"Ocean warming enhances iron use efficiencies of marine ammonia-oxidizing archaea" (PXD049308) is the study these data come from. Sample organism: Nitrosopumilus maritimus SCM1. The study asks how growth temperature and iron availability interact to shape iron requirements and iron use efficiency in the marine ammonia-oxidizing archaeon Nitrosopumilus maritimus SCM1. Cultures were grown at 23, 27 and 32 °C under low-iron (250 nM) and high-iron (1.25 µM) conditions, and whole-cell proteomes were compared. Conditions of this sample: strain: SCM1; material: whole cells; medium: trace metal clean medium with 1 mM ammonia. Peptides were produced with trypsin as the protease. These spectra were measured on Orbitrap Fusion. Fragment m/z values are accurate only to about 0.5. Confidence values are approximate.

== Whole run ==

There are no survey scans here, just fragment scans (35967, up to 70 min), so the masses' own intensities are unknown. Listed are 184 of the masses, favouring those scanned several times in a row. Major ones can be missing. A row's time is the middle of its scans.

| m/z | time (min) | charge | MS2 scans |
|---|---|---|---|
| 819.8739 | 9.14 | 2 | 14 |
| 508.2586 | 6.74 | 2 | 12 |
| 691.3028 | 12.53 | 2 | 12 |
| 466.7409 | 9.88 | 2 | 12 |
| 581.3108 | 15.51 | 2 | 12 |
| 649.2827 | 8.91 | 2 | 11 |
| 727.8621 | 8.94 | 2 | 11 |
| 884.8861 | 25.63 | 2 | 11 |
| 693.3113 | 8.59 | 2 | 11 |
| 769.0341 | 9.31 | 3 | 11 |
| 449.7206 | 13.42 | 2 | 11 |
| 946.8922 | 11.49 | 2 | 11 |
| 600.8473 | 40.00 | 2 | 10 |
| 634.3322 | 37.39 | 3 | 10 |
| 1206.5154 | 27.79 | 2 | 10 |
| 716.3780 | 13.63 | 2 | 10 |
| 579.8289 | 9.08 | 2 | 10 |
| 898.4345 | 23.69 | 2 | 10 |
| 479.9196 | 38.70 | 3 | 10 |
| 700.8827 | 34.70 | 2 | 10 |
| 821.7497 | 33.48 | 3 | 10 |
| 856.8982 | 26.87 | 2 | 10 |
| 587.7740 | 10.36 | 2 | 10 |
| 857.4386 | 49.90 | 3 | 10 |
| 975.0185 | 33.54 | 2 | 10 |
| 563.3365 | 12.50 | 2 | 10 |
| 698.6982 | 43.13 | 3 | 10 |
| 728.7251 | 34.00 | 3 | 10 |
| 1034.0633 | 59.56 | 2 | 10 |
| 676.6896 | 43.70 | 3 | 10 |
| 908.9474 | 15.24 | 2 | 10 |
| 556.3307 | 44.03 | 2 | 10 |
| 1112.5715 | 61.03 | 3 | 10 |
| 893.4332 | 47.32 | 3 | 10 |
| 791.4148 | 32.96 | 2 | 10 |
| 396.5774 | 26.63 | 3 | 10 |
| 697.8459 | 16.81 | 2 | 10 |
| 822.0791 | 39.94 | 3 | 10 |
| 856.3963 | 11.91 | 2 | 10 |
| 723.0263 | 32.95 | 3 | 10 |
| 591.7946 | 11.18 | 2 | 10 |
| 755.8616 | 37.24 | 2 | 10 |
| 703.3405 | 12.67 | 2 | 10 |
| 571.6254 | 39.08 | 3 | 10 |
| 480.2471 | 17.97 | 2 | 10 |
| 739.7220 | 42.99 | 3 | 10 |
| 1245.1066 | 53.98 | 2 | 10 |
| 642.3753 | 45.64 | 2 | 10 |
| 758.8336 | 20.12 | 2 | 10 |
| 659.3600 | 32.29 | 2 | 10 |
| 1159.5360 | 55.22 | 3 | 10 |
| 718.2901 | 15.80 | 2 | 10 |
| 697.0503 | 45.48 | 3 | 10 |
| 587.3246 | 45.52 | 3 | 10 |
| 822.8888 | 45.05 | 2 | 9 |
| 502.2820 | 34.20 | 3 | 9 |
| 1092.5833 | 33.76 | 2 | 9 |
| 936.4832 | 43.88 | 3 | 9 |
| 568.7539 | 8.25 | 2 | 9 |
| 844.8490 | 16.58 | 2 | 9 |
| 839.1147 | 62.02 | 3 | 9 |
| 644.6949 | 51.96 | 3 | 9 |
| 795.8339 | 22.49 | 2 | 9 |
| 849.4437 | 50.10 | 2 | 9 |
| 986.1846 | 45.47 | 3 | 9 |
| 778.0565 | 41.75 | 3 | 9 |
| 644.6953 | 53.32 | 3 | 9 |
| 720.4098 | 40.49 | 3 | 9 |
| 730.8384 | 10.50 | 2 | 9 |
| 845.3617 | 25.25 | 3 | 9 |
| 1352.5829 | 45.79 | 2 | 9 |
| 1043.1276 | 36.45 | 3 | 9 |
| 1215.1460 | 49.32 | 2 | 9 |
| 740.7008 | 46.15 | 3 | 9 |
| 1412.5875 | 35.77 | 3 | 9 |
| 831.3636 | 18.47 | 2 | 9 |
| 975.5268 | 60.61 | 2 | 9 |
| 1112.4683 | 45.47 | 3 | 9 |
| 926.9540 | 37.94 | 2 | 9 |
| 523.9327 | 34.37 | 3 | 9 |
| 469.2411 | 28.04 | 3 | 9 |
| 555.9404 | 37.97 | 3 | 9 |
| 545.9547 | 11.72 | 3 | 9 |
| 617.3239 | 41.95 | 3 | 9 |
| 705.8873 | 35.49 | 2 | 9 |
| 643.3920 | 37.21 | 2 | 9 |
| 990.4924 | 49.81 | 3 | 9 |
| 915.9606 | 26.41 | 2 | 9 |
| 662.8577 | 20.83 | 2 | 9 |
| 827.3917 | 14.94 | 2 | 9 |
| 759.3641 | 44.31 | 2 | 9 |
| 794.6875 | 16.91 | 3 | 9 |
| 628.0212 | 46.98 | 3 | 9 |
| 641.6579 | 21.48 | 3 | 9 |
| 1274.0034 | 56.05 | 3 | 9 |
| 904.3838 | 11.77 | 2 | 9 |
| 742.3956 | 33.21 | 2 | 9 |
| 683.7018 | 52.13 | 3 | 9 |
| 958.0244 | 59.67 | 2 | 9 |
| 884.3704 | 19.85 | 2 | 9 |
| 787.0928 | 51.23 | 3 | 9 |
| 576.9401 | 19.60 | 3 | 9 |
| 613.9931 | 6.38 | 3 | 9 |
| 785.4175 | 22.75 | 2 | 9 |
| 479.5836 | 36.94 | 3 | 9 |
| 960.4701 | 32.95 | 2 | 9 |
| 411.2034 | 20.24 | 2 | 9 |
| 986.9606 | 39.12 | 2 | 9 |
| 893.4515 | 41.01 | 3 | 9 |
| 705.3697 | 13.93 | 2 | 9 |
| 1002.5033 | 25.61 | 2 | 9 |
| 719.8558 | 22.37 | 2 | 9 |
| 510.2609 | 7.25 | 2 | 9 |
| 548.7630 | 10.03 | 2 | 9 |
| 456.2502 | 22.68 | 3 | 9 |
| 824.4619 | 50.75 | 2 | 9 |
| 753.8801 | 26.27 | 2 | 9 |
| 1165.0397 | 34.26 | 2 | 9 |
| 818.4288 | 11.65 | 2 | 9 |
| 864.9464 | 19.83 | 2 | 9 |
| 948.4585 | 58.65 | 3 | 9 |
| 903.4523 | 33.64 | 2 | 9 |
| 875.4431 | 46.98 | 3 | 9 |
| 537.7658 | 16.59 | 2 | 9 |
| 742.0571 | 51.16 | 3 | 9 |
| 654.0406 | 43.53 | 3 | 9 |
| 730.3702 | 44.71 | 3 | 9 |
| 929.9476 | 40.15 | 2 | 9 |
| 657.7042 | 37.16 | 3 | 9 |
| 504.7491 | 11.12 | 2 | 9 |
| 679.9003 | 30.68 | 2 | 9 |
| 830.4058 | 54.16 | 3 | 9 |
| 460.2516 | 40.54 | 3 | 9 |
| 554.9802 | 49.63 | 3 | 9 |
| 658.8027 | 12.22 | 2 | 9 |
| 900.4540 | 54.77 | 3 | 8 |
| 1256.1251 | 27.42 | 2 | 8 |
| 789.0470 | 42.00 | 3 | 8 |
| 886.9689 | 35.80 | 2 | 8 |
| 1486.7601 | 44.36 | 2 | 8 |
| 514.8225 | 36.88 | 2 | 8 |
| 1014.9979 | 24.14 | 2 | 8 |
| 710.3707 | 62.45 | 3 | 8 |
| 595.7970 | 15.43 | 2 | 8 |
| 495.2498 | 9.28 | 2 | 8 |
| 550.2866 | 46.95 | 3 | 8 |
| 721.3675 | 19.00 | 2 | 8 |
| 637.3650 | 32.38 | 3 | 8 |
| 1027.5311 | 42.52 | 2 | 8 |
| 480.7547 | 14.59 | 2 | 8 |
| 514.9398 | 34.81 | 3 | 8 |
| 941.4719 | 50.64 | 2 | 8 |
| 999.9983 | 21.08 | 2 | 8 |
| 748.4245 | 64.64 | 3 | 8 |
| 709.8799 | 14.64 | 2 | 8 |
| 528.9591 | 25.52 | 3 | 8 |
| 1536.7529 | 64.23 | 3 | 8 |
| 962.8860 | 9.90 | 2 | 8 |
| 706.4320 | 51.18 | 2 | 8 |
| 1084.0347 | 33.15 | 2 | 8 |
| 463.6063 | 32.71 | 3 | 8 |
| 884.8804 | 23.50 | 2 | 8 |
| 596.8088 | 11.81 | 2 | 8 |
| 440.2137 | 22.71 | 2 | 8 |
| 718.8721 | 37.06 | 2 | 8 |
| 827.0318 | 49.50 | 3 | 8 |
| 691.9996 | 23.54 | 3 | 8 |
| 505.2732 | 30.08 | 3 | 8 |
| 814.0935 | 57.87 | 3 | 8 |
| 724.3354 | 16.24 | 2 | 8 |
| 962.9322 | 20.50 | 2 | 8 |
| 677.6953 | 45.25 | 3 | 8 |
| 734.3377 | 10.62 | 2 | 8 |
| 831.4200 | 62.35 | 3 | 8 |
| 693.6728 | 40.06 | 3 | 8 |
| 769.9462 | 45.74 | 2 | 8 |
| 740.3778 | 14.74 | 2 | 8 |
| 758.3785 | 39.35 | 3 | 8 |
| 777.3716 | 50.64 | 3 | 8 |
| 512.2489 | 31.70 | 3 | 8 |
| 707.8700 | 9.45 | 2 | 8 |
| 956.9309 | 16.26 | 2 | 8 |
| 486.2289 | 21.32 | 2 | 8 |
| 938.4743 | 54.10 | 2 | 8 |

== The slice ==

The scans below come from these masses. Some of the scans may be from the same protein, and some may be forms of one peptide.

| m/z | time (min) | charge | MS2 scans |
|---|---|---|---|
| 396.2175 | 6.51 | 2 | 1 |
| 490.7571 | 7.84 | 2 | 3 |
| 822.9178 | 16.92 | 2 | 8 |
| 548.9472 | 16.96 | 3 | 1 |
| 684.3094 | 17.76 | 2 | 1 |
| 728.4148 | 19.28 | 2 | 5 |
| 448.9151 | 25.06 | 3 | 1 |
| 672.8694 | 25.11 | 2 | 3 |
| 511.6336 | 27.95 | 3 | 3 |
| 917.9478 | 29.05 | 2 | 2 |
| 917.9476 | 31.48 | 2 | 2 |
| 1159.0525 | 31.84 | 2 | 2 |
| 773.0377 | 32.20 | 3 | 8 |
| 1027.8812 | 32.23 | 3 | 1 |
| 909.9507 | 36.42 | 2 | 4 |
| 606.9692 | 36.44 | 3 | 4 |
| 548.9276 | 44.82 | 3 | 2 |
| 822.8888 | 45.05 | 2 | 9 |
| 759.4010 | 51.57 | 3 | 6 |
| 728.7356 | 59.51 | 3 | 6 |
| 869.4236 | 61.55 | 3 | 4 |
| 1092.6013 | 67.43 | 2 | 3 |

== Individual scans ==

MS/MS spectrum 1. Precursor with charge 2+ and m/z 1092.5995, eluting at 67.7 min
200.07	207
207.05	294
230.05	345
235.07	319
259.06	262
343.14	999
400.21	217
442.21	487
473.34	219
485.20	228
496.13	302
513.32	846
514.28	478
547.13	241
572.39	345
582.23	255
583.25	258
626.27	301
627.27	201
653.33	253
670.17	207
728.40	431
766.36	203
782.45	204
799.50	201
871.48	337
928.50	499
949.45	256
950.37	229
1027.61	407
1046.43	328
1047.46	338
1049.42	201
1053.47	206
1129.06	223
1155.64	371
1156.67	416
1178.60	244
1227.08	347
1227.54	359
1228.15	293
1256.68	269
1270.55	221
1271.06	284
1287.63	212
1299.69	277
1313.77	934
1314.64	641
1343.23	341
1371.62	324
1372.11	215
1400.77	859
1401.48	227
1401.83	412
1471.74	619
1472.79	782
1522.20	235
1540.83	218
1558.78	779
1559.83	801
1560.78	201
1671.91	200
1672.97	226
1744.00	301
Best match: NDIVALSASGTGAVEAGVVNLVK, confident, 99%
Protein: Serine--pyruvate transaminase (Nmar_1731, A9A2V0)
Fragment matches:
y4: 473.34
y5: 572.39
y7: 728.40
y8: 799.50
y10: 1027.61
y12: 1155.64
y14: 1313.77
y15: 1400.77
y16: 1471.74
y17: 1558.78
y18: 1671.91
b2: 230.05
b3: 343.14
b4: 442.21
b5: 513.32
b6: 626.27
b9: 871.48
y6-H2O: 653.33
y8-NH3: 782.45
y17-H2O: 1540.83
b5-NH3: 496.13
b8-H2O: 766.36
a5: 485.20
y9 or b10: 928.50
y13 or b14: 1256.68
y14 13C: 1314.64
y17 13C: 1559.83
y18 13C: 1672.97

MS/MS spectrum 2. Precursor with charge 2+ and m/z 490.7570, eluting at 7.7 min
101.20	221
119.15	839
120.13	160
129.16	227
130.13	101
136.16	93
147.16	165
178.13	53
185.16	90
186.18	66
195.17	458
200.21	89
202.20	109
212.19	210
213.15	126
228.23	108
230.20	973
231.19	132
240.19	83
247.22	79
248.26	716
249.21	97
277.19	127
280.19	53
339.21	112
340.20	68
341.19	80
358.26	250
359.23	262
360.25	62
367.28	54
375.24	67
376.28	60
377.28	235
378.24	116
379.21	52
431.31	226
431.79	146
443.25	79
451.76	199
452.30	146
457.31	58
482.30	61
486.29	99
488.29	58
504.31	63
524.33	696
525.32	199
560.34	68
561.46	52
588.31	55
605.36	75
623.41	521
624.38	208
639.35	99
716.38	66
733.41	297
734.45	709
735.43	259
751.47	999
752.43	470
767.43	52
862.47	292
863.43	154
Best match: TQQVFETK, confident, 99%
Protein: Serine--pyruvate transaminase (Nmar_1731, A9A2V0)
Fragment matches:
y1: 147.16
y2: 248.26
y3: 377.28
y4: 524.33
y5: 623.41
y6: 751.47
b2: 230.20
b3: 358.26
b4: 457.31
b6: 733.41
y1-H2O: 129.16
y3-H2O: 359.23
y5-H2O: 605.36
y6-NH3: 734.45
y7-NH3: 862.47
b2-H2O: 212.19
b3-NH3: 341.19
b6-NH3: 716.38
a2: 202.20
Imm-F: 120.13
y4 13C: 525.32
y5 13C: 624.38
y6-NH3 13C: 735.43
y6 13C: 752.43
y7-NH3 13C: 863.43

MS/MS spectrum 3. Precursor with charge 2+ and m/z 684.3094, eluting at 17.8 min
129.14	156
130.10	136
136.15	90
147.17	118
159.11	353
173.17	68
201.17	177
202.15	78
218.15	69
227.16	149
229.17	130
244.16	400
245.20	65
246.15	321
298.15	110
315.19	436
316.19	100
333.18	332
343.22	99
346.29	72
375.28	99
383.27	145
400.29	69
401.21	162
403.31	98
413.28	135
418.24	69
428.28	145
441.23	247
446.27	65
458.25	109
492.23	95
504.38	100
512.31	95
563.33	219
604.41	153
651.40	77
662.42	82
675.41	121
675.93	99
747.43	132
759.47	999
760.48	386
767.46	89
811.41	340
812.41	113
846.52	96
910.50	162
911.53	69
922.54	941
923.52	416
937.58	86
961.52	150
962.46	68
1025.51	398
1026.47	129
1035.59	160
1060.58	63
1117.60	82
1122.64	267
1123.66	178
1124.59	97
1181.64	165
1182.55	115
Best match: WGVDVC[Carbamidomethyl]M[Oxidation]TGAQK, confident, 98%
Protein: Serine--pyruvate transaminase (Nmar_1731, A9A2V0)
Fragment matches:
y1: 147.17
y3: 346.29
y4: 403.31
y5: 504.38
y6: 651.40
y7: 811.41
y8: 910.50
y9: 1025.51
y10: 1124.59
y11: 1181.64
b2: 244.16
b3: 343.22
b4: 458.25
y1-H2O: 129.14
a3: 315.19
p-H2O^2+: 675.41
y7 13C: 812.41
y8 13C: 911.53
y9 13C: 1026.47
y11 13C: 1182.55

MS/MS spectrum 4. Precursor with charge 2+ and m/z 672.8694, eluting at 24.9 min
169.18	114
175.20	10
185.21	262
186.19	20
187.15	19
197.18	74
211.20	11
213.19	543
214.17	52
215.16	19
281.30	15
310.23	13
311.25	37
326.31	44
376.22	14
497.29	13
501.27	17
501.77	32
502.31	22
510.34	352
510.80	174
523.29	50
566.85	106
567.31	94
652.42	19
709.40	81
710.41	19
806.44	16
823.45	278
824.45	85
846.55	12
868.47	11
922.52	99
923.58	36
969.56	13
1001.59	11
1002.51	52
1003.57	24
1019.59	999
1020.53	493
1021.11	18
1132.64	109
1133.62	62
Best match: VIIPVNGEFSNR, confident, 99%
Protein: Serine--pyruvate transaminase (Nmar_1731, A9A2V0)
Fragment matches:
y1: 175.20
y3: 376.22
y4: 523.29
y5: 652.42
y6: 709.40
y7: 823.45
y8: 922.52
y9: 1019.59
y9^2+: 510.34
y10: 1132.64
y10^2+: 566.85
b2: 213.19
b3: 326.31
b9: 969.56
y9-H2O: 1001.59
y9-NH3: 1002.51
a2: 185.21
y6 13C: 710.41
y7 13C: 824.45
y8 13C: 923.58
y9-NH3 13C: 1003.57
y9 13C: 1020.53
y10 13C: 1133.62

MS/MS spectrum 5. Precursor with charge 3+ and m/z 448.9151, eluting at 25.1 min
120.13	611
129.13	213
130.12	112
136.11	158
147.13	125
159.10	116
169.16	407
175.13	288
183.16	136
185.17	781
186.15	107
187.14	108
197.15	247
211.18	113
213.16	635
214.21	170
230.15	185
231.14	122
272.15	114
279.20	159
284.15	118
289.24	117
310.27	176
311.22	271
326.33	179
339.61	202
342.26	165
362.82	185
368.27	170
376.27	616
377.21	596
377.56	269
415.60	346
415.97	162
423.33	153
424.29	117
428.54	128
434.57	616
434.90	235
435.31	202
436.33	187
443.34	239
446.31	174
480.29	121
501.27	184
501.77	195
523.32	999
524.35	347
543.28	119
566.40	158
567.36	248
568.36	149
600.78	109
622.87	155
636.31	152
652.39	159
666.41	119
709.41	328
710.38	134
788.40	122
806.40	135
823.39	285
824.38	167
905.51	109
Same neutral mass as scan 4, in a different charge state and at about the same time. Shared peaks include that scan's b2, b3, y1, y3, y4, y5, y6 and y7.
Best match: VIIPVNGEFSNR, confident, 99%
Protein: Serine--pyruvate transaminase (Nmar_1731, A9A2V0)
Fragment matches:
y1: 175.13
y2: 289.24
y3: 376.27
y4: 523.32
y5: 652.39
y6: 709.41
y7: 823.39
b2: 213.16
b3: 326.33
b4: 423.33
y2-NH3: 272.15
y7-NH3: 806.40
a2: 185.17
Imm-F: 120.13
y4 13C: 524.35
y6 13C: 710.38
y7 13C: 824.38

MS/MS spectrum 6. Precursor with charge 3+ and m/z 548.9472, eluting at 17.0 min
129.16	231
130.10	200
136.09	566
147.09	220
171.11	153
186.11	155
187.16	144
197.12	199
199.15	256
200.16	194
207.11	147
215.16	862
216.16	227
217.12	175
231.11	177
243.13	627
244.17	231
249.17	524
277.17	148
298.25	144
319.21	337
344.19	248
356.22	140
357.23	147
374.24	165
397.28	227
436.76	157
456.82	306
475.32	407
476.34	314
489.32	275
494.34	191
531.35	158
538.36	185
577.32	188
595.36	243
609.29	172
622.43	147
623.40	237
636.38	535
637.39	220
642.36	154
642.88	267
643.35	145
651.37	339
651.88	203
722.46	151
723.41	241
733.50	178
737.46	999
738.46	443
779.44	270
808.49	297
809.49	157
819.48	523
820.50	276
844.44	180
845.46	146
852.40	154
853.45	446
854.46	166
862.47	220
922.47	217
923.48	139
Best match: LETPPGQNATFDQVK, confident, 99%
Protein: Serine--pyruvate transaminase (Nmar_1731, A9A2V0)
Fragment matches:
y1: 147.09
y3: 374.24
y4: 489.32
y5: 636.38
y6: 737.46
y7: 808.49
y8: 922.47
y12^2+: 651.37
b2: 243.13
b3: 344.19
b5: 538.36
b6: 595.36
b7: 723.41
y1-H2O: 129.16
y3-H2O: 356.22
y3-NH3: 357.23
b6-H2O: 577.32
b8-H2O: 819.48
a2: 215.16
y5 13C: 637.39
y6 13C: 738.46
y7 13C: 809.49
b8-H2O 13C: 820.50
y8 13C: 923.48

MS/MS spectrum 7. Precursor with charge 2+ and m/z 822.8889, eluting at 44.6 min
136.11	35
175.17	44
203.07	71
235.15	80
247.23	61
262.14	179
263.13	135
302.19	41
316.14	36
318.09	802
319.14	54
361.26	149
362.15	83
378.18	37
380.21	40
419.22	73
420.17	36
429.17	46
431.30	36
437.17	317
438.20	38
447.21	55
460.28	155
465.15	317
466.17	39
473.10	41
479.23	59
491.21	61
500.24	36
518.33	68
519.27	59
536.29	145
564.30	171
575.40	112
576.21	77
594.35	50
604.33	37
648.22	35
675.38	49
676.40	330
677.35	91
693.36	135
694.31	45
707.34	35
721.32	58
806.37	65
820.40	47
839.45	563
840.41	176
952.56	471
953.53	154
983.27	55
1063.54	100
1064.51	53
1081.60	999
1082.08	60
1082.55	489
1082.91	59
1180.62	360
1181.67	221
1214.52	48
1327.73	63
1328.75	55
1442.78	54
Best match: SDDFVELYTDVVDK, confident, 99%
Protein: Serine--pyruvate transaminase (Nmar_1731, A9A2V0)
Fragment matches:
y2: 262.14
y3: 361.26
y4: 460.28
y5: 575.40
y6: 676.40
y7: 839.45
y8: 952.56
y9: 1081.60
y10: 1180.62
y11: 1327.73
y12: 1442.78
b2: 203.07
b3: 318.09
b4: 465.15
b5: 564.30
b6: 693.36
b7: 806.37
y9-H2O: 1063.54
b4-H2O: 447.21
b6-H2O: 675.38
a2: 175.17
a4: 437.17
a5: 536.29
Imm-Y: 136.11
b4 13C: 466.17
y6 13C: 677.35
b6 13C: 694.31
y7 13C: 840.41
y8 13C: 953.53
y10 13C: 1181.67
y11 13C: 1328.75

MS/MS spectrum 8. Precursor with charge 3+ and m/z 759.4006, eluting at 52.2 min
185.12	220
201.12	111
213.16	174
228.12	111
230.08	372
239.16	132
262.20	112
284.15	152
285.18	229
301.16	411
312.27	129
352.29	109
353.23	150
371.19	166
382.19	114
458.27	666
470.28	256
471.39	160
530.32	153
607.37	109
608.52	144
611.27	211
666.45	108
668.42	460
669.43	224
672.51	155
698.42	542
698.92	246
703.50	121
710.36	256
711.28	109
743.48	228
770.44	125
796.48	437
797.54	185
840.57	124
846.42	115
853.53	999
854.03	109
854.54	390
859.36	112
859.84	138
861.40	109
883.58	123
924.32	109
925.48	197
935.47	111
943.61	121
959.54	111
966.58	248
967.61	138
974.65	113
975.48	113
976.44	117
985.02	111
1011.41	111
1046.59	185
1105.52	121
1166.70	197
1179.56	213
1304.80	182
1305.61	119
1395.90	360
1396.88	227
Best match: NDAFYVVDSVSLLGGAPLPVDK, confident, 99%
Protein: Serine--pyruvate transaminase (Nmar_1731, A9A2V0)
Fragment matches:
y2: 262.20
y4: 458.27
y6: 668.42
y8: 796.48
y9: 853.53
y10: 966.58
y12: 1166.70
b2: 230.08
b3: 301.16
b5: 611.27
b6: 710.36
b8: 924.32
b9: 1011.41
b3-NH3: 284.15
b11-H2O: 1179.56
b13-H2O^2+: 703.50
y6 13C: 669.43
b6 13C: 711.28
y8 13C: 797.54
y10 13C: 967.61

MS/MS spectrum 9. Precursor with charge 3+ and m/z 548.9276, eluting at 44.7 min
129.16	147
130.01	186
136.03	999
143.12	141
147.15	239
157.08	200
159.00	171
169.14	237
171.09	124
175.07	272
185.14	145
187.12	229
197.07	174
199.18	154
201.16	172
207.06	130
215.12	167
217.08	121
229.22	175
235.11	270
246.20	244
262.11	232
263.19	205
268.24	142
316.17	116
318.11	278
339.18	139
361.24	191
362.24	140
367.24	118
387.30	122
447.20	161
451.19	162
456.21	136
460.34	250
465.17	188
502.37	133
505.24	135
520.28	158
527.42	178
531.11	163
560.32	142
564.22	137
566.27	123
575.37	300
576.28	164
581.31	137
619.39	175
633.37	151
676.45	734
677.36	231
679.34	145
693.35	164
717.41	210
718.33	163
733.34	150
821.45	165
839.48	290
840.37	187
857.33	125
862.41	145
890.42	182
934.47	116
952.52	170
The same neutral mass as scan 7, in a different charge state and at about the same time. Shared peaks include that scan's b6, y2, y3, y4, y5, y6, y7 and y8.
Best match: SDDFVELYTDVVDK, confident, 99%
Protein: Serine--pyruvate transaminase (Nmar_1731, A9A2V0)
Fragment matches:
y1: 147.15
y2: 262.11
y3: 361.24
y4: 460.34
y5: 575.37
y6: 676.45
y7: 839.48
y8: 952.52
b3: 318.11
b4: 465.17
b5: 564.22
b6: 693.35
y1-H2O: 129.16
b2-H2O: 185.14
b4-H2O: 447.20
a2: 175.07
Imm-Y: 136.03
y6 13C: 677.36
y7 13C: 840.37

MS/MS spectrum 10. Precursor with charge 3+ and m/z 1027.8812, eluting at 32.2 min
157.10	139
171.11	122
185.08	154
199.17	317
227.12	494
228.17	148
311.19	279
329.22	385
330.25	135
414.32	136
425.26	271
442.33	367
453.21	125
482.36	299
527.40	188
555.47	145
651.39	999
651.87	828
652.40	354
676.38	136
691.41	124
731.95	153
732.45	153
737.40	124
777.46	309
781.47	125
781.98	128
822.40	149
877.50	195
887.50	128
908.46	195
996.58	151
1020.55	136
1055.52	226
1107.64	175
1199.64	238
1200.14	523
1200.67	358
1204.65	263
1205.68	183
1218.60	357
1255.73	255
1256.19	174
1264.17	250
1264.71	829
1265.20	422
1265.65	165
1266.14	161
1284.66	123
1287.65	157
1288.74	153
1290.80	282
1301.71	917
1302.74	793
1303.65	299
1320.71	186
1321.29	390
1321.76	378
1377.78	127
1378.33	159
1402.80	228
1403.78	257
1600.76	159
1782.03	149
Best match: LSQLIEGQGANVVKLETPPGQNATFDQVK, fairly confident, 90%
Protein: Serine--pyruvate transaminase (Nmar_1731, A9A2V0)
Fragment matches:
y6: 737.40
y10: 1107.64
y11: 1204.65
y12: 1301.71
y12^2+: 651.39
y13: 1402.80
y22^3+: 781.47
y23^2+: 1199.64
y24^2+: 1264.17
y25^2+: 1320.71
b3: 329.22
b4: 442.33
b5: 555.47
y12-NH3: 1284.66
b3-H2O: 311.19
b4-NH3: 425.26
b9-H2O: 908.46
a4: 414.32
a5: 527.40
y11 13C: 1205.68
y12 13C: 1302.74

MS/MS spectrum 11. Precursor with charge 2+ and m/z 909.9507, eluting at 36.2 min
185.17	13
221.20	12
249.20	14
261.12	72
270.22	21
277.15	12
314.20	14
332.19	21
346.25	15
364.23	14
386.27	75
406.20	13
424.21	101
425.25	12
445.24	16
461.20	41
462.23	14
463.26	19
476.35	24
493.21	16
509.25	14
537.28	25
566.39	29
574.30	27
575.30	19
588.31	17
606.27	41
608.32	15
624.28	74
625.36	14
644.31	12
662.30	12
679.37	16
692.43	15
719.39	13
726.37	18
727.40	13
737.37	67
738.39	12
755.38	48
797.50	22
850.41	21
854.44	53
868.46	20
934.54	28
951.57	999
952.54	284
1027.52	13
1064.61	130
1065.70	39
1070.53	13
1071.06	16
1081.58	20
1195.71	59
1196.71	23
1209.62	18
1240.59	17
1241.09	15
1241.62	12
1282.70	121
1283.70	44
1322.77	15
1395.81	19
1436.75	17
Best match: MEYLSMLPGPTNVPNR, confident, 99%
Protein: Serine--pyruvate transaminase (Nmar_1731, A9A2V0)
Fragment matches:
y3: 386.27
y7: 797.50
y8: 854.44
y9: 951.57
y9^2+: 476.35
y10: 1064.61
y11: 1195.71
y12: 1282.70
b2: 261.12
b3: 424.21
b4: 537.28
b5: 624.28
b6: 755.38
y9-NH3: 934.54
b5-H2O: 606.27
b6-H2O: 737.37
b7-H2O: 850.41
b3 13C: 425.25
b5 13C: 625.36
b6-H2O 13C: 738.39
y9 13C: 952.54
y10 13C: 1065.70
y11 13C: 1196.71
y12 13C: 1283.70

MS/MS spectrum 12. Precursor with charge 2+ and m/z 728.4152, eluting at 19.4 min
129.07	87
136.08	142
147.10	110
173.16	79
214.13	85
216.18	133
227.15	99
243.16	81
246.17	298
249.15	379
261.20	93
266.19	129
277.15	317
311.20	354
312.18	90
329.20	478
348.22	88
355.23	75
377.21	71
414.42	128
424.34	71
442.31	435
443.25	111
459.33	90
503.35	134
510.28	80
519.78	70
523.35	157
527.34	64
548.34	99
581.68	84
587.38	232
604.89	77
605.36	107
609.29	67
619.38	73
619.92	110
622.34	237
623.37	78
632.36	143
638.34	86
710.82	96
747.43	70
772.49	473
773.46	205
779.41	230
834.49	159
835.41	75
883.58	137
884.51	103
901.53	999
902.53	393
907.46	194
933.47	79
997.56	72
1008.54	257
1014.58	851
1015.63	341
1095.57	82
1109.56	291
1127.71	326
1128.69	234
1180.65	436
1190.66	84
Best match: LSQLIEGQGANVVK, confident, 99%
Protein: Serine--pyruvate transaminase (Nmar_1731, A9A2V0)
Fragment matches:
y1: 147.10
y2: 246.17
y4: 459.33
y6: 587.38
y8: 772.49
y9: 901.53
y10: 1014.58
y11: 1127.71
b3: 329.20
b4: 442.31
y1-H2O: 129.07
y12-H2O^2+: 619.38
b3-H2O: 311.20
b4-H2O: 424.34
a2: 173.16
a5: 527.34
b4 13C: 443.25
y8 13C: 773.46
y9 13C: 902.53
y10 13C: 1015.63
y11 13C: 1128.69

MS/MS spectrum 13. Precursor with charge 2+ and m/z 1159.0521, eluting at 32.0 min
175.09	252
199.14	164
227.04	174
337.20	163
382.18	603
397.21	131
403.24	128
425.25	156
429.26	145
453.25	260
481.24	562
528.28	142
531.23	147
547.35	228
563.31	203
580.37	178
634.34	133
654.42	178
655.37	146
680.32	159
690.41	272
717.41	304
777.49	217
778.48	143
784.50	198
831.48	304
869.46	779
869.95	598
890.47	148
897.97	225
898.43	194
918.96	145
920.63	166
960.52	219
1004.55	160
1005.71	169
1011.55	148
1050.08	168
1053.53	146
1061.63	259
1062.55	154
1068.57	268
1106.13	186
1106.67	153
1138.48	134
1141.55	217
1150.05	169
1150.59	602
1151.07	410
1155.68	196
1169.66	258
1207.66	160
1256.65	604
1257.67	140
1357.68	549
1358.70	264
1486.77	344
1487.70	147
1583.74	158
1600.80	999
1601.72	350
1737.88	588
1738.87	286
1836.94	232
Best match: AFYVVHNETSTGTMVNYLDR, confident, 99%
Protein: Serine--pyruvate transaminase (Nmar_1731, A9A2V0)
Fragment matches:
y1: 175.09
y3: 403.24
y5: 680.32
y8: 1011.55
y9: 1068.57
y10: 1169.66
y11: 1256.65
y12: 1357.68
y13: 1486.77
y14: 1600.80
y15: 1737.88
y15^2+: 869.46
y16: 1836.94
y16^2+: 918.96
y18^2+: 1050.08
b3: 382.18
b4: 481.24
b5: 580.37
b6: 717.41
b7: 831.48
b8: 960.52
b9: 1061.63
y14-NH3: 1583.74
b5-NH3: 563.31
a4: 453.25
p-H2O^2+: 1150.05
b9 13C: 1062.55
y11 13C: 1257.67
y12 13C: 1358.70
y13 13C: 1487.70
y14 13C: 1601.72
y15 13C: 1738.87

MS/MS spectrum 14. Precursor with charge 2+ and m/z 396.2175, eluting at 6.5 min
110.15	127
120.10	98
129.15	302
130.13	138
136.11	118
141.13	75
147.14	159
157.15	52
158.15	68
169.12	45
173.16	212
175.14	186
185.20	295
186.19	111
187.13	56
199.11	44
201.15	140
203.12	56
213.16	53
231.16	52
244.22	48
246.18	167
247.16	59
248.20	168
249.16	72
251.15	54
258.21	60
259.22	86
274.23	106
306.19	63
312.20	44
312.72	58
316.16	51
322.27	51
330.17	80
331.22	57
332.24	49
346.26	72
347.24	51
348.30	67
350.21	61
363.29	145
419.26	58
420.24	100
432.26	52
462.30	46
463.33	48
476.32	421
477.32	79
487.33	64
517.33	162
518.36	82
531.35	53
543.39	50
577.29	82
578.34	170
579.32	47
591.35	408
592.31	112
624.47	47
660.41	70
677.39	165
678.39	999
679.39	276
Best match: ISDLTSR, confident, 99%
Protein: Serine--pyruvate transaminase (Nmar_1731, A9A2V0)
Fragment matches:
y1: 175.14
y3: 363.29
y4: 476.32
y5: 591.35
y6: 678.39
b2: 201.15
b3: 316.16
y1-H2O: 157.15
y1-NH3: 158.15
y2-H2O: 244.22
y3-NH3: 346.26
y6-H2O: 660.41
a2: 173.16
y4 13C: 477.32
y5 13C: 592.31
y6 13C: 679.39

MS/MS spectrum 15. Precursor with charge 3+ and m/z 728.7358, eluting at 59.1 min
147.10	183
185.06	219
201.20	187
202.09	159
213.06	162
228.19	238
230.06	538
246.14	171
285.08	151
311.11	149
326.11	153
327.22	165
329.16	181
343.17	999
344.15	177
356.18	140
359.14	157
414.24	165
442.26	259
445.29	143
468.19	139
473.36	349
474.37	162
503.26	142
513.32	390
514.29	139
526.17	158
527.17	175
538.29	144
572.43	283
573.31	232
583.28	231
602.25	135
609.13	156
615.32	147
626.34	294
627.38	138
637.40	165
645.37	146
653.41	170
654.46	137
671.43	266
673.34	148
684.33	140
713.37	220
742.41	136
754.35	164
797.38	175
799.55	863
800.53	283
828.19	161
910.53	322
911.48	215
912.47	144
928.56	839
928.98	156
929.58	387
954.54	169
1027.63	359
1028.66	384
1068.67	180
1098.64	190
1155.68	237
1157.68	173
The same neutral mass as scan 1, in a different charge state, but 9 min earlier. Shared peaks include scan 1's b4, b5, b6, y4, y5, y8, y10 and y12.
Best match: NDIVALSASGTGAVEAGVVNLVK, confident, 98%
Protein: Serine--pyruvate transaminase (Nmar_1731, A9A2V0)
Fragment matches:
y1: 147.10
y2: 246.14
y3: 359.14
y4: 473.36
y5: 572.43
y6: 671.43
y8: 799.55
y9: 928.56
y10: 1027.63
y11: 1098.64
y12: 1155.68
b2: 230.06
b3: 343.17
b4: 442.26
b5: 513.32
b6: 626.34
b7: 713.37
b13: 1157.68
y2-H2O: 228.19
y6-H2O: 653.41
b2-NH3: 213.06
b3-NH3: 326.11
b15-H2O^2+: 684.33
a4: 414.24
y9-H2O or b10-H2O: 910.53
b5 13C: 514.29
b6 13C: 627.38
y8 13C: 800.53

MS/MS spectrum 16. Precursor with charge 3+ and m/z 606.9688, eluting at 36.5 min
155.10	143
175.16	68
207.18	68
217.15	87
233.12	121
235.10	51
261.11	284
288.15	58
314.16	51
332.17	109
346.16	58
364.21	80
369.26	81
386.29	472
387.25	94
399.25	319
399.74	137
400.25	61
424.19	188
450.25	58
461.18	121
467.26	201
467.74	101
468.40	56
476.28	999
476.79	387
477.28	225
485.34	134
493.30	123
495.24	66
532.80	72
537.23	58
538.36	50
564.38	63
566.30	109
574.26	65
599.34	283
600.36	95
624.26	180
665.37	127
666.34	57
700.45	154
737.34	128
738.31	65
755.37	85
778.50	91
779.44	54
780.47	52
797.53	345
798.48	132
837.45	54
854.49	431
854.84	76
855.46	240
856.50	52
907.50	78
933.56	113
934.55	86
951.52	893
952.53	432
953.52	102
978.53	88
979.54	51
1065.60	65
The same neutral mass as scan 11, in a different charge state and at about the same time. Shared peaks include that scan's b4, b5, b6, y3, y7, y8, y9 and y9^2+.
Best match: MEYLSMLPGPTNVPNR, confident, 99%
Protein: Serine--pyruvate transaminase (Nmar_1731, A9A2V0)
Fragment matches:
y1: 175.16
y3: 386.29
y4: 485.34
y5: 599.34
y6: 700.45
y7: 797.53
y7^2+: 399.25
y8: 854.49
y9: 951.52
y9^2+: 476.28
y10^2+: 532.80
b2: 261.11
b3: 424.19
b4: 537.23
b5: 624.26
b6: 755.37
y3-NH3: 369.26
y8-NH3: 837.45
y9-H2O: 933.56
b6-H2O: 737.34
a2: 233.12
y4-H2O or y9-H2O^2+: 467.26
y3 13C: 387.25
y5 13C: 600.36
b6-H2O 13C: 738.31
y7 13C: 798.48
y9-H2O 13C: 934.55
y9 13C: 952.53

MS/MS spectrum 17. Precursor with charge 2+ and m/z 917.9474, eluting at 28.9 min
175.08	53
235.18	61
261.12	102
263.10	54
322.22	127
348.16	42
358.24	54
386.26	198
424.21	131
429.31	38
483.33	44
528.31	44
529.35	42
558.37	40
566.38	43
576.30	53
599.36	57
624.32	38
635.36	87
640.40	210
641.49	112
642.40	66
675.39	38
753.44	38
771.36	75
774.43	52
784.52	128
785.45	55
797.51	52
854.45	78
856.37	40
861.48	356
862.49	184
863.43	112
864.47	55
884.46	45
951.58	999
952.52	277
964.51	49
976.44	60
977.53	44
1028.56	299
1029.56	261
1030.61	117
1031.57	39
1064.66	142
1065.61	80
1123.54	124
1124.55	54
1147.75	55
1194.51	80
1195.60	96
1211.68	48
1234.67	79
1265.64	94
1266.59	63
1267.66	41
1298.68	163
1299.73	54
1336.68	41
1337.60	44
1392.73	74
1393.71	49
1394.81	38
Compared with scan 11, this peptide measures about 15.99 Da heavier. Shared peaks include that scan's b2, b3, b5, y3, y7, y8, y9 and y10. Shifted by that mass: that scan's b6 to 771.36, y11 to 1211.68, y12 to 1298.68.
Best match: MEYLSM[Oxidation]LPGPTNVPNR, confident, 99%
Protein: Serine--pyruvate transaminase (Nmar_1731, A9A2V0)
Fragment matches:
y1: 175.08
y3: 386.26
y5: 599.36
y7: 797.51
y8: 854.45
y9: 951.58
y10: 1064.66
y11: 1211.68
y12: 1298.68
b2: 261.12
b3: 424.21
b5: 624.32
b6: 771.36
b7: 884.46
b6-H2O: 753.44
a7: 856.37
y9 13C: 952.52
y10 13C: 1065.61
y12 13C: 1299.73

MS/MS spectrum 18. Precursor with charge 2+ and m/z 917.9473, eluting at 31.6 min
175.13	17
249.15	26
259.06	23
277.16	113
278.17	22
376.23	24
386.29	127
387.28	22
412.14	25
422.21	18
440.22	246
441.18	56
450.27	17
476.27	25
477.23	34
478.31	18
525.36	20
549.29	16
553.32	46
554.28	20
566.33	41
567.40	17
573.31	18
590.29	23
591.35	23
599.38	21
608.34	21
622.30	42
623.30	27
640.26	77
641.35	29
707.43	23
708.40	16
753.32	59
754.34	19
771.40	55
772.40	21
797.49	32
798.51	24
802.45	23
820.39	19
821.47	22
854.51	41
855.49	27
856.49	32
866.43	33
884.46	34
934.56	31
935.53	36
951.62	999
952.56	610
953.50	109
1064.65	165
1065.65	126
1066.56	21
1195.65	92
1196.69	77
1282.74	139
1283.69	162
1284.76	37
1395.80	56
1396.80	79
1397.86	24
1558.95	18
Same precursor as scan 17, but 3 min later. A modification may sit on another residue here, which would move the fragments between the two sites. Shared peaks include that scan's b7, y1, y3, y5, y7, y8, y9 and y10.
Best match: M[Oxidation]EYLSMLPGPTNVPNR, confident, 99%
Protein: Serine--pyruvate transaminase (Nmar_1731, A9A2V0)
Fragment matches:
y1: 175.13
y3: 386.29
y5: 599.38
y7: 797.49
y8: 854.51
y9: 951.62
y9^2+: 476.27
y10: 1064.65
y11: 1195.65
y12: 1282.74
y13: 1395.80
b2: 277.16
b3: 440.22
b4: 553.32
b5: 640.26
b6: 771.40
b7: 884.46
y9-NH3: 934.56
b2-H2O: 259.06
b3-H2O: 422.21
b5-H2O: 622.30
b6-H2O: 753.32
b7-H2O: 866.43
a2: 249.15
a3: 412.14
a4: 525.36
a7: 856.49
y3 13C: 387.28
b3 13C: 441.18
b4 13C: 554.28
b5 13C: 641.35
b6 13C: 772.40
y8 13C: 855.49
y9 13C: 952.56
y10 13C: 1065.65
y11 13C: 1196.69

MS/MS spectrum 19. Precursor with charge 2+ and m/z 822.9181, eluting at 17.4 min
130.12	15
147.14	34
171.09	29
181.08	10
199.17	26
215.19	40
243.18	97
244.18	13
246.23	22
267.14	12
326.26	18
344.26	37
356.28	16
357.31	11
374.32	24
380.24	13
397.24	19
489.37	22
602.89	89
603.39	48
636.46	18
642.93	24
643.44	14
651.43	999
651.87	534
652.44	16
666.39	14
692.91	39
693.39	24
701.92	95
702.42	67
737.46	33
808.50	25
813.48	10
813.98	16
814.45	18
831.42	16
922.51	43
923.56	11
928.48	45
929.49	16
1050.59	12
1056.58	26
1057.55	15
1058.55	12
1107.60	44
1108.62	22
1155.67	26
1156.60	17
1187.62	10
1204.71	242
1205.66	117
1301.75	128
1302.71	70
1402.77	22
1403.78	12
Same neutral mass as scan 6, at another charge and at about the same time. The peaks in common include scan 6's b3, y1, y3, y4, y6, y7, y8 and y12^2+.
Best match: LETPPGQNATFDQVK, confident, 99%
Protein: Serine--pyruvate transaminase (Nmar_1731, A9A2V0)
Fragment matches:
y1: 147.14
y2: 246.23
y3: 374.32
y4: 489.37
y6: 737.46
y7: 808.50
y8: 922.51
y10: 1107.60
y11: 1204.71
y11^2+: 602.89
y12: 1301.75
y12^2+: 651.43
y13: 1402.77
y13^2+: 701.92
b2: 243.18
b3: 344.26
y13-H2O^2+: 692.91
b3-H2O: 326.26
a2: 215.19
y8 13C: 923.56
y10 13C: 1108.62
y11 13C: 1205.66
y12 13C: 1302.71
y13 13C: 1403.78

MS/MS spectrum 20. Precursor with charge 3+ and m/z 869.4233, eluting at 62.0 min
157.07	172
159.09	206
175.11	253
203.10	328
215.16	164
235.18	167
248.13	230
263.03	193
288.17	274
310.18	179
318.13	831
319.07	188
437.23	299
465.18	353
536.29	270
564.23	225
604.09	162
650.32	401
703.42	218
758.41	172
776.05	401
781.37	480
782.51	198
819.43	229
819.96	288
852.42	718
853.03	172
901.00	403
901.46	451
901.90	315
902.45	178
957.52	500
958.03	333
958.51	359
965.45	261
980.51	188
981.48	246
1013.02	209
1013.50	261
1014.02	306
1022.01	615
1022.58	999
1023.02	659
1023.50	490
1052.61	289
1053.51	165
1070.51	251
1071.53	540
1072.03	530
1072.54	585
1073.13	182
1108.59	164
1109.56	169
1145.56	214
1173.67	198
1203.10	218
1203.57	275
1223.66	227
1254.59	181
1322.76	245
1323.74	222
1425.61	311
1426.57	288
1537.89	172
Relative to scan 7, the neutral mass is about 961.48 Da heavier. The peaks in common include scan 7's b2, b3, b4 and b5. Moved by the same mass: that scan's y2 to 1223.66 (y10 here), y3 to 1322.76 (y11 here).
Best match: SDDFVELYTDVVDKTQQVFETK, confident, 99%
Protein: Serine--pyruvate transaminase (Nmar_1731, A9A2V0)
Fragment matches:
y2: 248.13
y8: 980.51
y9: 1108.59
y10: 1223.66
y11: 1322.76
y14^2+: 819.43
y15^2+: 901.00
y16^2+: 957.52
y17^2+: 1022.01
y18^2+: 1071.53
y19^2+: 1145.56
b2: 203.10
b3: 318.13
b4: 465.18
b5: 564.23
b9: 1070.51
y17-H2O^2+: 1013.02
b9-H2O: 1052.61
a2: 175.11
a4: 437.23
b9-H2O 13C: 1053.51
y11 13C: 1323.74

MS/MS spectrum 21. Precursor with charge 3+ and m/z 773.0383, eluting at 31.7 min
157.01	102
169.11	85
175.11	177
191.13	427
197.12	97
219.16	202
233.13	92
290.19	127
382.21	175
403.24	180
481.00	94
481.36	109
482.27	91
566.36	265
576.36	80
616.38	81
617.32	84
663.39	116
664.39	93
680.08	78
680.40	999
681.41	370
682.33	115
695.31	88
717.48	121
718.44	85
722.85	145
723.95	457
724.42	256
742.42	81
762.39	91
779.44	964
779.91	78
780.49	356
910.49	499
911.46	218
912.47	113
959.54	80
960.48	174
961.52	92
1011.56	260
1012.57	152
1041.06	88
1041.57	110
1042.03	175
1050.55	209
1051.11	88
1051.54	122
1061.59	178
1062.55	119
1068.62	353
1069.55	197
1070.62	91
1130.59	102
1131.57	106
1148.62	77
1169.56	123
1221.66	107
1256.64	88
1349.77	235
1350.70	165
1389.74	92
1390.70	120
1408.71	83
The same neutral mass as scan 13, in a different charge state and at about the same time. The peaks in common include scan 13's b9, y1, y3, y5, y8, y9, y10 and y11.
Best match: AFYVVHNETSTGTMVNYLDR, confident, 99%
Protein: Serine--pyruvate transaminase (Nmar_1731, A9A2V0)
Fragment matches:
y1: 175.11
y2: 290.19
y3: 403.24
y4: 566.36
y5: 680.40
y6: 779.44
y7: 910.49
y8: 1011.56
y9: 1068.62
y10: 1169.56
y11: 1256.64
b2: 219.16
b3: 382.21
b4: 481.36
b6: 717.48
b8: 960.48
b8^2+: 481.00
b9: 1061.59
b10: 1148.62
y5-NH3: 663.39
y6-NH3: 762.39
y10-H2O^2+: 576.36
y17-H2O^2+: 959.54
y18-H2O^2+: 1041.06
b10-H2O: 1130.59
b10-NH3: 1131.57
b11-H2O^2+: 616.38
b13-NH3: 1390.70
a2: 191.13
y5 13C: 681.41
y7 13C: 911.46
b8 13C: 961.52
y8 13C: 1012.57
b9 13C: 1062.55
y9 13C: 1069.55

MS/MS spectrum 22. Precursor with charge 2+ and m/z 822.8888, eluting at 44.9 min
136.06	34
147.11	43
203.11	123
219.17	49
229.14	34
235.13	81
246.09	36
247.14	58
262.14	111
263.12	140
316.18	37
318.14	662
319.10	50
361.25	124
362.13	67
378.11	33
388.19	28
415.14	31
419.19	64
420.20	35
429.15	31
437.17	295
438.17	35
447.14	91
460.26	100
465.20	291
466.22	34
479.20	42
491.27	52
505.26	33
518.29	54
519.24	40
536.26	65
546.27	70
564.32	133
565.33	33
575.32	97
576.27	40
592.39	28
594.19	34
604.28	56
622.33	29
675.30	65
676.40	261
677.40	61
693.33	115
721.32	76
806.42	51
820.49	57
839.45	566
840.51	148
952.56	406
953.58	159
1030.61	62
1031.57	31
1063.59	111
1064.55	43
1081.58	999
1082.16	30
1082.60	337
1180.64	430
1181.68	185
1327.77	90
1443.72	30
The same precursor as scan 7 and at about the same time. Shared peaks include that scan's y4, y5, y6, y7, y8, y9, y10 and y11.
Best match: SDDFVELYTDVVDK, confident, 99%
Protein: Serine--pyruvate transaminase (Nmar_1731, A9A2V0)
Fragment matches:
y1: 147.11
y2: 262.14
y3: 361.25
y4: 460.26
y5: 575.32
y6: 676.40
y7: 839.45
y8: 952.56
y9: 1081.58
y10: 1180.64
y11: 1327.77
b2: 203.11
b3: 318.14
b4: 465.20
b5: 564.32
b6: 693.33
b7: 806.42
y9-H2O: 1063.59
b4-H2O: 447.14
b5-H2O: 546.27
b6-H2O: 675.30
a4: 437.17
a5: 536.26
Imm-Y: 136.06
b4 13C: 466.22
b5 13C: 565.33
y5 13C: 576.27
y6 13C: 677.40
y7 13C: 840.51
y8 13C: 953.58
y10 13C: 1181.68

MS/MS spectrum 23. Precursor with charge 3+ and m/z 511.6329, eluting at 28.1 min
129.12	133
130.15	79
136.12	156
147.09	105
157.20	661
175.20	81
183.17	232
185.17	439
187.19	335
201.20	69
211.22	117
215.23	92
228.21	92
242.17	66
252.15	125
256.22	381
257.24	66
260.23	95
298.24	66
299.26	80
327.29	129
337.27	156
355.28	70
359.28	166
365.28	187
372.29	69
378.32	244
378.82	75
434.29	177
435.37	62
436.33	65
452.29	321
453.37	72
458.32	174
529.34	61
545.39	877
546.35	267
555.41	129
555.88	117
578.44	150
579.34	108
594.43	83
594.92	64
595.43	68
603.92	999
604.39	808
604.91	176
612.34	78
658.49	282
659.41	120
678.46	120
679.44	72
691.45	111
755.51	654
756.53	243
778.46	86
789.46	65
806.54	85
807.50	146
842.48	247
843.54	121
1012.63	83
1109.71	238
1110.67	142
Best match: AIAAPPGISPISVSPR, confident, 99%
Protein: Serine--pyruvate transaminase (Nmar_1731, A9A2V0)
Fragment matches:
y1: 175.20
y3: 359.28
y4: 458.32
y5: 545.39
y6: 658.49
y7: 755.51
y7^2+: 378.32
y8: 842.48
y10: 1012.63
y11: 1109.71
y11^2+: 555.41
y12^2+: 603.92
b2: 185.17
b3: 256.22
b4: 327.29
b7: 578.44
b8: 691.45
b9: 778.46
y12-H2O^2+: 594.92
b8-H2O^2+: 337.27
b12-H2O^2+: 529.34
a3: 228.21
a4: 299.26
a2 or y1-H2O: 157.20
y5 13C: 546.35
y6 13C: 659.41
y7 13C: 756.53
y8 13C: 843.54
y11 13C: 1110.67

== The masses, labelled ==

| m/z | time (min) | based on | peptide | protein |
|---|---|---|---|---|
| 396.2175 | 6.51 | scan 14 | ISDLTSR | Serine--pyruvate transaminase (A9A2V0) |
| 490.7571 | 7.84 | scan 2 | TQQVFETK | Serine--pyruvate transaminase (A9A2V0) |
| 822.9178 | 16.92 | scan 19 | LETPPGQNATFDQVK | Serine--pyruvate transaminase (A9A2V0) |
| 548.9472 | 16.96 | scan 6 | LETPPGQNATFDQVK | Serine--pyruvate transaminase (A9A2V0) |
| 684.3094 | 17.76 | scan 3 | WGVDVC[Carbamidomethyl]M[Oxidation]TGAQK | Serine--pyruvate transaminase (A9A2V0) |
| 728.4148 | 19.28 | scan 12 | LSQLIEGQGANVVK | Serine--pyruvate transaminase (A9A2V0) |
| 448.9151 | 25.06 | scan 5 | VIIPVNGEFSNR | Serine--pyruvate transaminase (A9A2V0) |
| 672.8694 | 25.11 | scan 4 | VIIPVNGEFSNR | Serine--pyruvate transaminase (A9A2V0) |
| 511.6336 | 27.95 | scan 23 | AIAAPPGISPISVSPR | Serine--pyruvate transaminase (A9A2V0) |
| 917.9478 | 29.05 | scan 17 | MEYLSM[Oxidation]LPGPTNVPNR | Serine--pyruvate transaminase (A9A2V0) |
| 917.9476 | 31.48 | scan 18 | M[Oxidation]EYLSMLPGPTNVPNR | Serine--pyruvate transaminase (A9A2V0) |
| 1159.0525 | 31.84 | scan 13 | AFYVVHNETSTGTMVNYLDR | Serine--pyruvate transaminase (A9A2V0) |
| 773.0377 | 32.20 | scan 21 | AFYVVHNETSTGTMVNYLDR | Serine--pyruvate transaminase (A9A2V0) |
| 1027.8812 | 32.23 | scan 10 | LSQLIEGQGANVVKLETPPGQNATFDQVK | Serine--pyruvate transaminase (A9A2V0) |
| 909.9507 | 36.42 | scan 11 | MEYLSMLPGPTNVPNR | Serine--pyruvate transaminase (A9A2V0) |
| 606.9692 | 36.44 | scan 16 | MEYLSMLPGPTNVPNR | Serine--pyruvate transaminase (A9A2V0) |
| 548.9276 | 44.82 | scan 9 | SDDFVELYTDVVDK | Serine--pyruvate transaminase (A9A2V0) |
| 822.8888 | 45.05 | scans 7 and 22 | SDDFVELYTDVVDK | Serine--pyruvate transaminase (A9A2V0) |
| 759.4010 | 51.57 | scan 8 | NDAFYVVDSVSLLGGAPLPVDK | Serine--pyruvate transaminase (A9A2V0) |
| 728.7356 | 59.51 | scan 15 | NDIVALSASGTGAVEAGVVNLVK | Serine--pyruvate transaminase (A9A2V0) |
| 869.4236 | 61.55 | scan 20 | SDDFVELYTDVVDKTQQVFETK | Serine--pyruvate transaminase (A9A2V0) |
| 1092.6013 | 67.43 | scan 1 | NDIVALSASGTGAVEAGVVNLVK | Serine--pyruvate transaminase (A9A2V0) |

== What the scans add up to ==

- Scans 1, 2, 3, 4, 5, 6, 7, 8, 9, 10, 11, 12, 13, 14, 15, 16, 17, 18, 19, 20, 21, 22 and 23: 14 peptides of Serine--pyruvate transaminase (Nmar_1731, A9A2V0). These scans cover residues 1-16, 30-74, 79-119 and 130-206 of its 381 residues.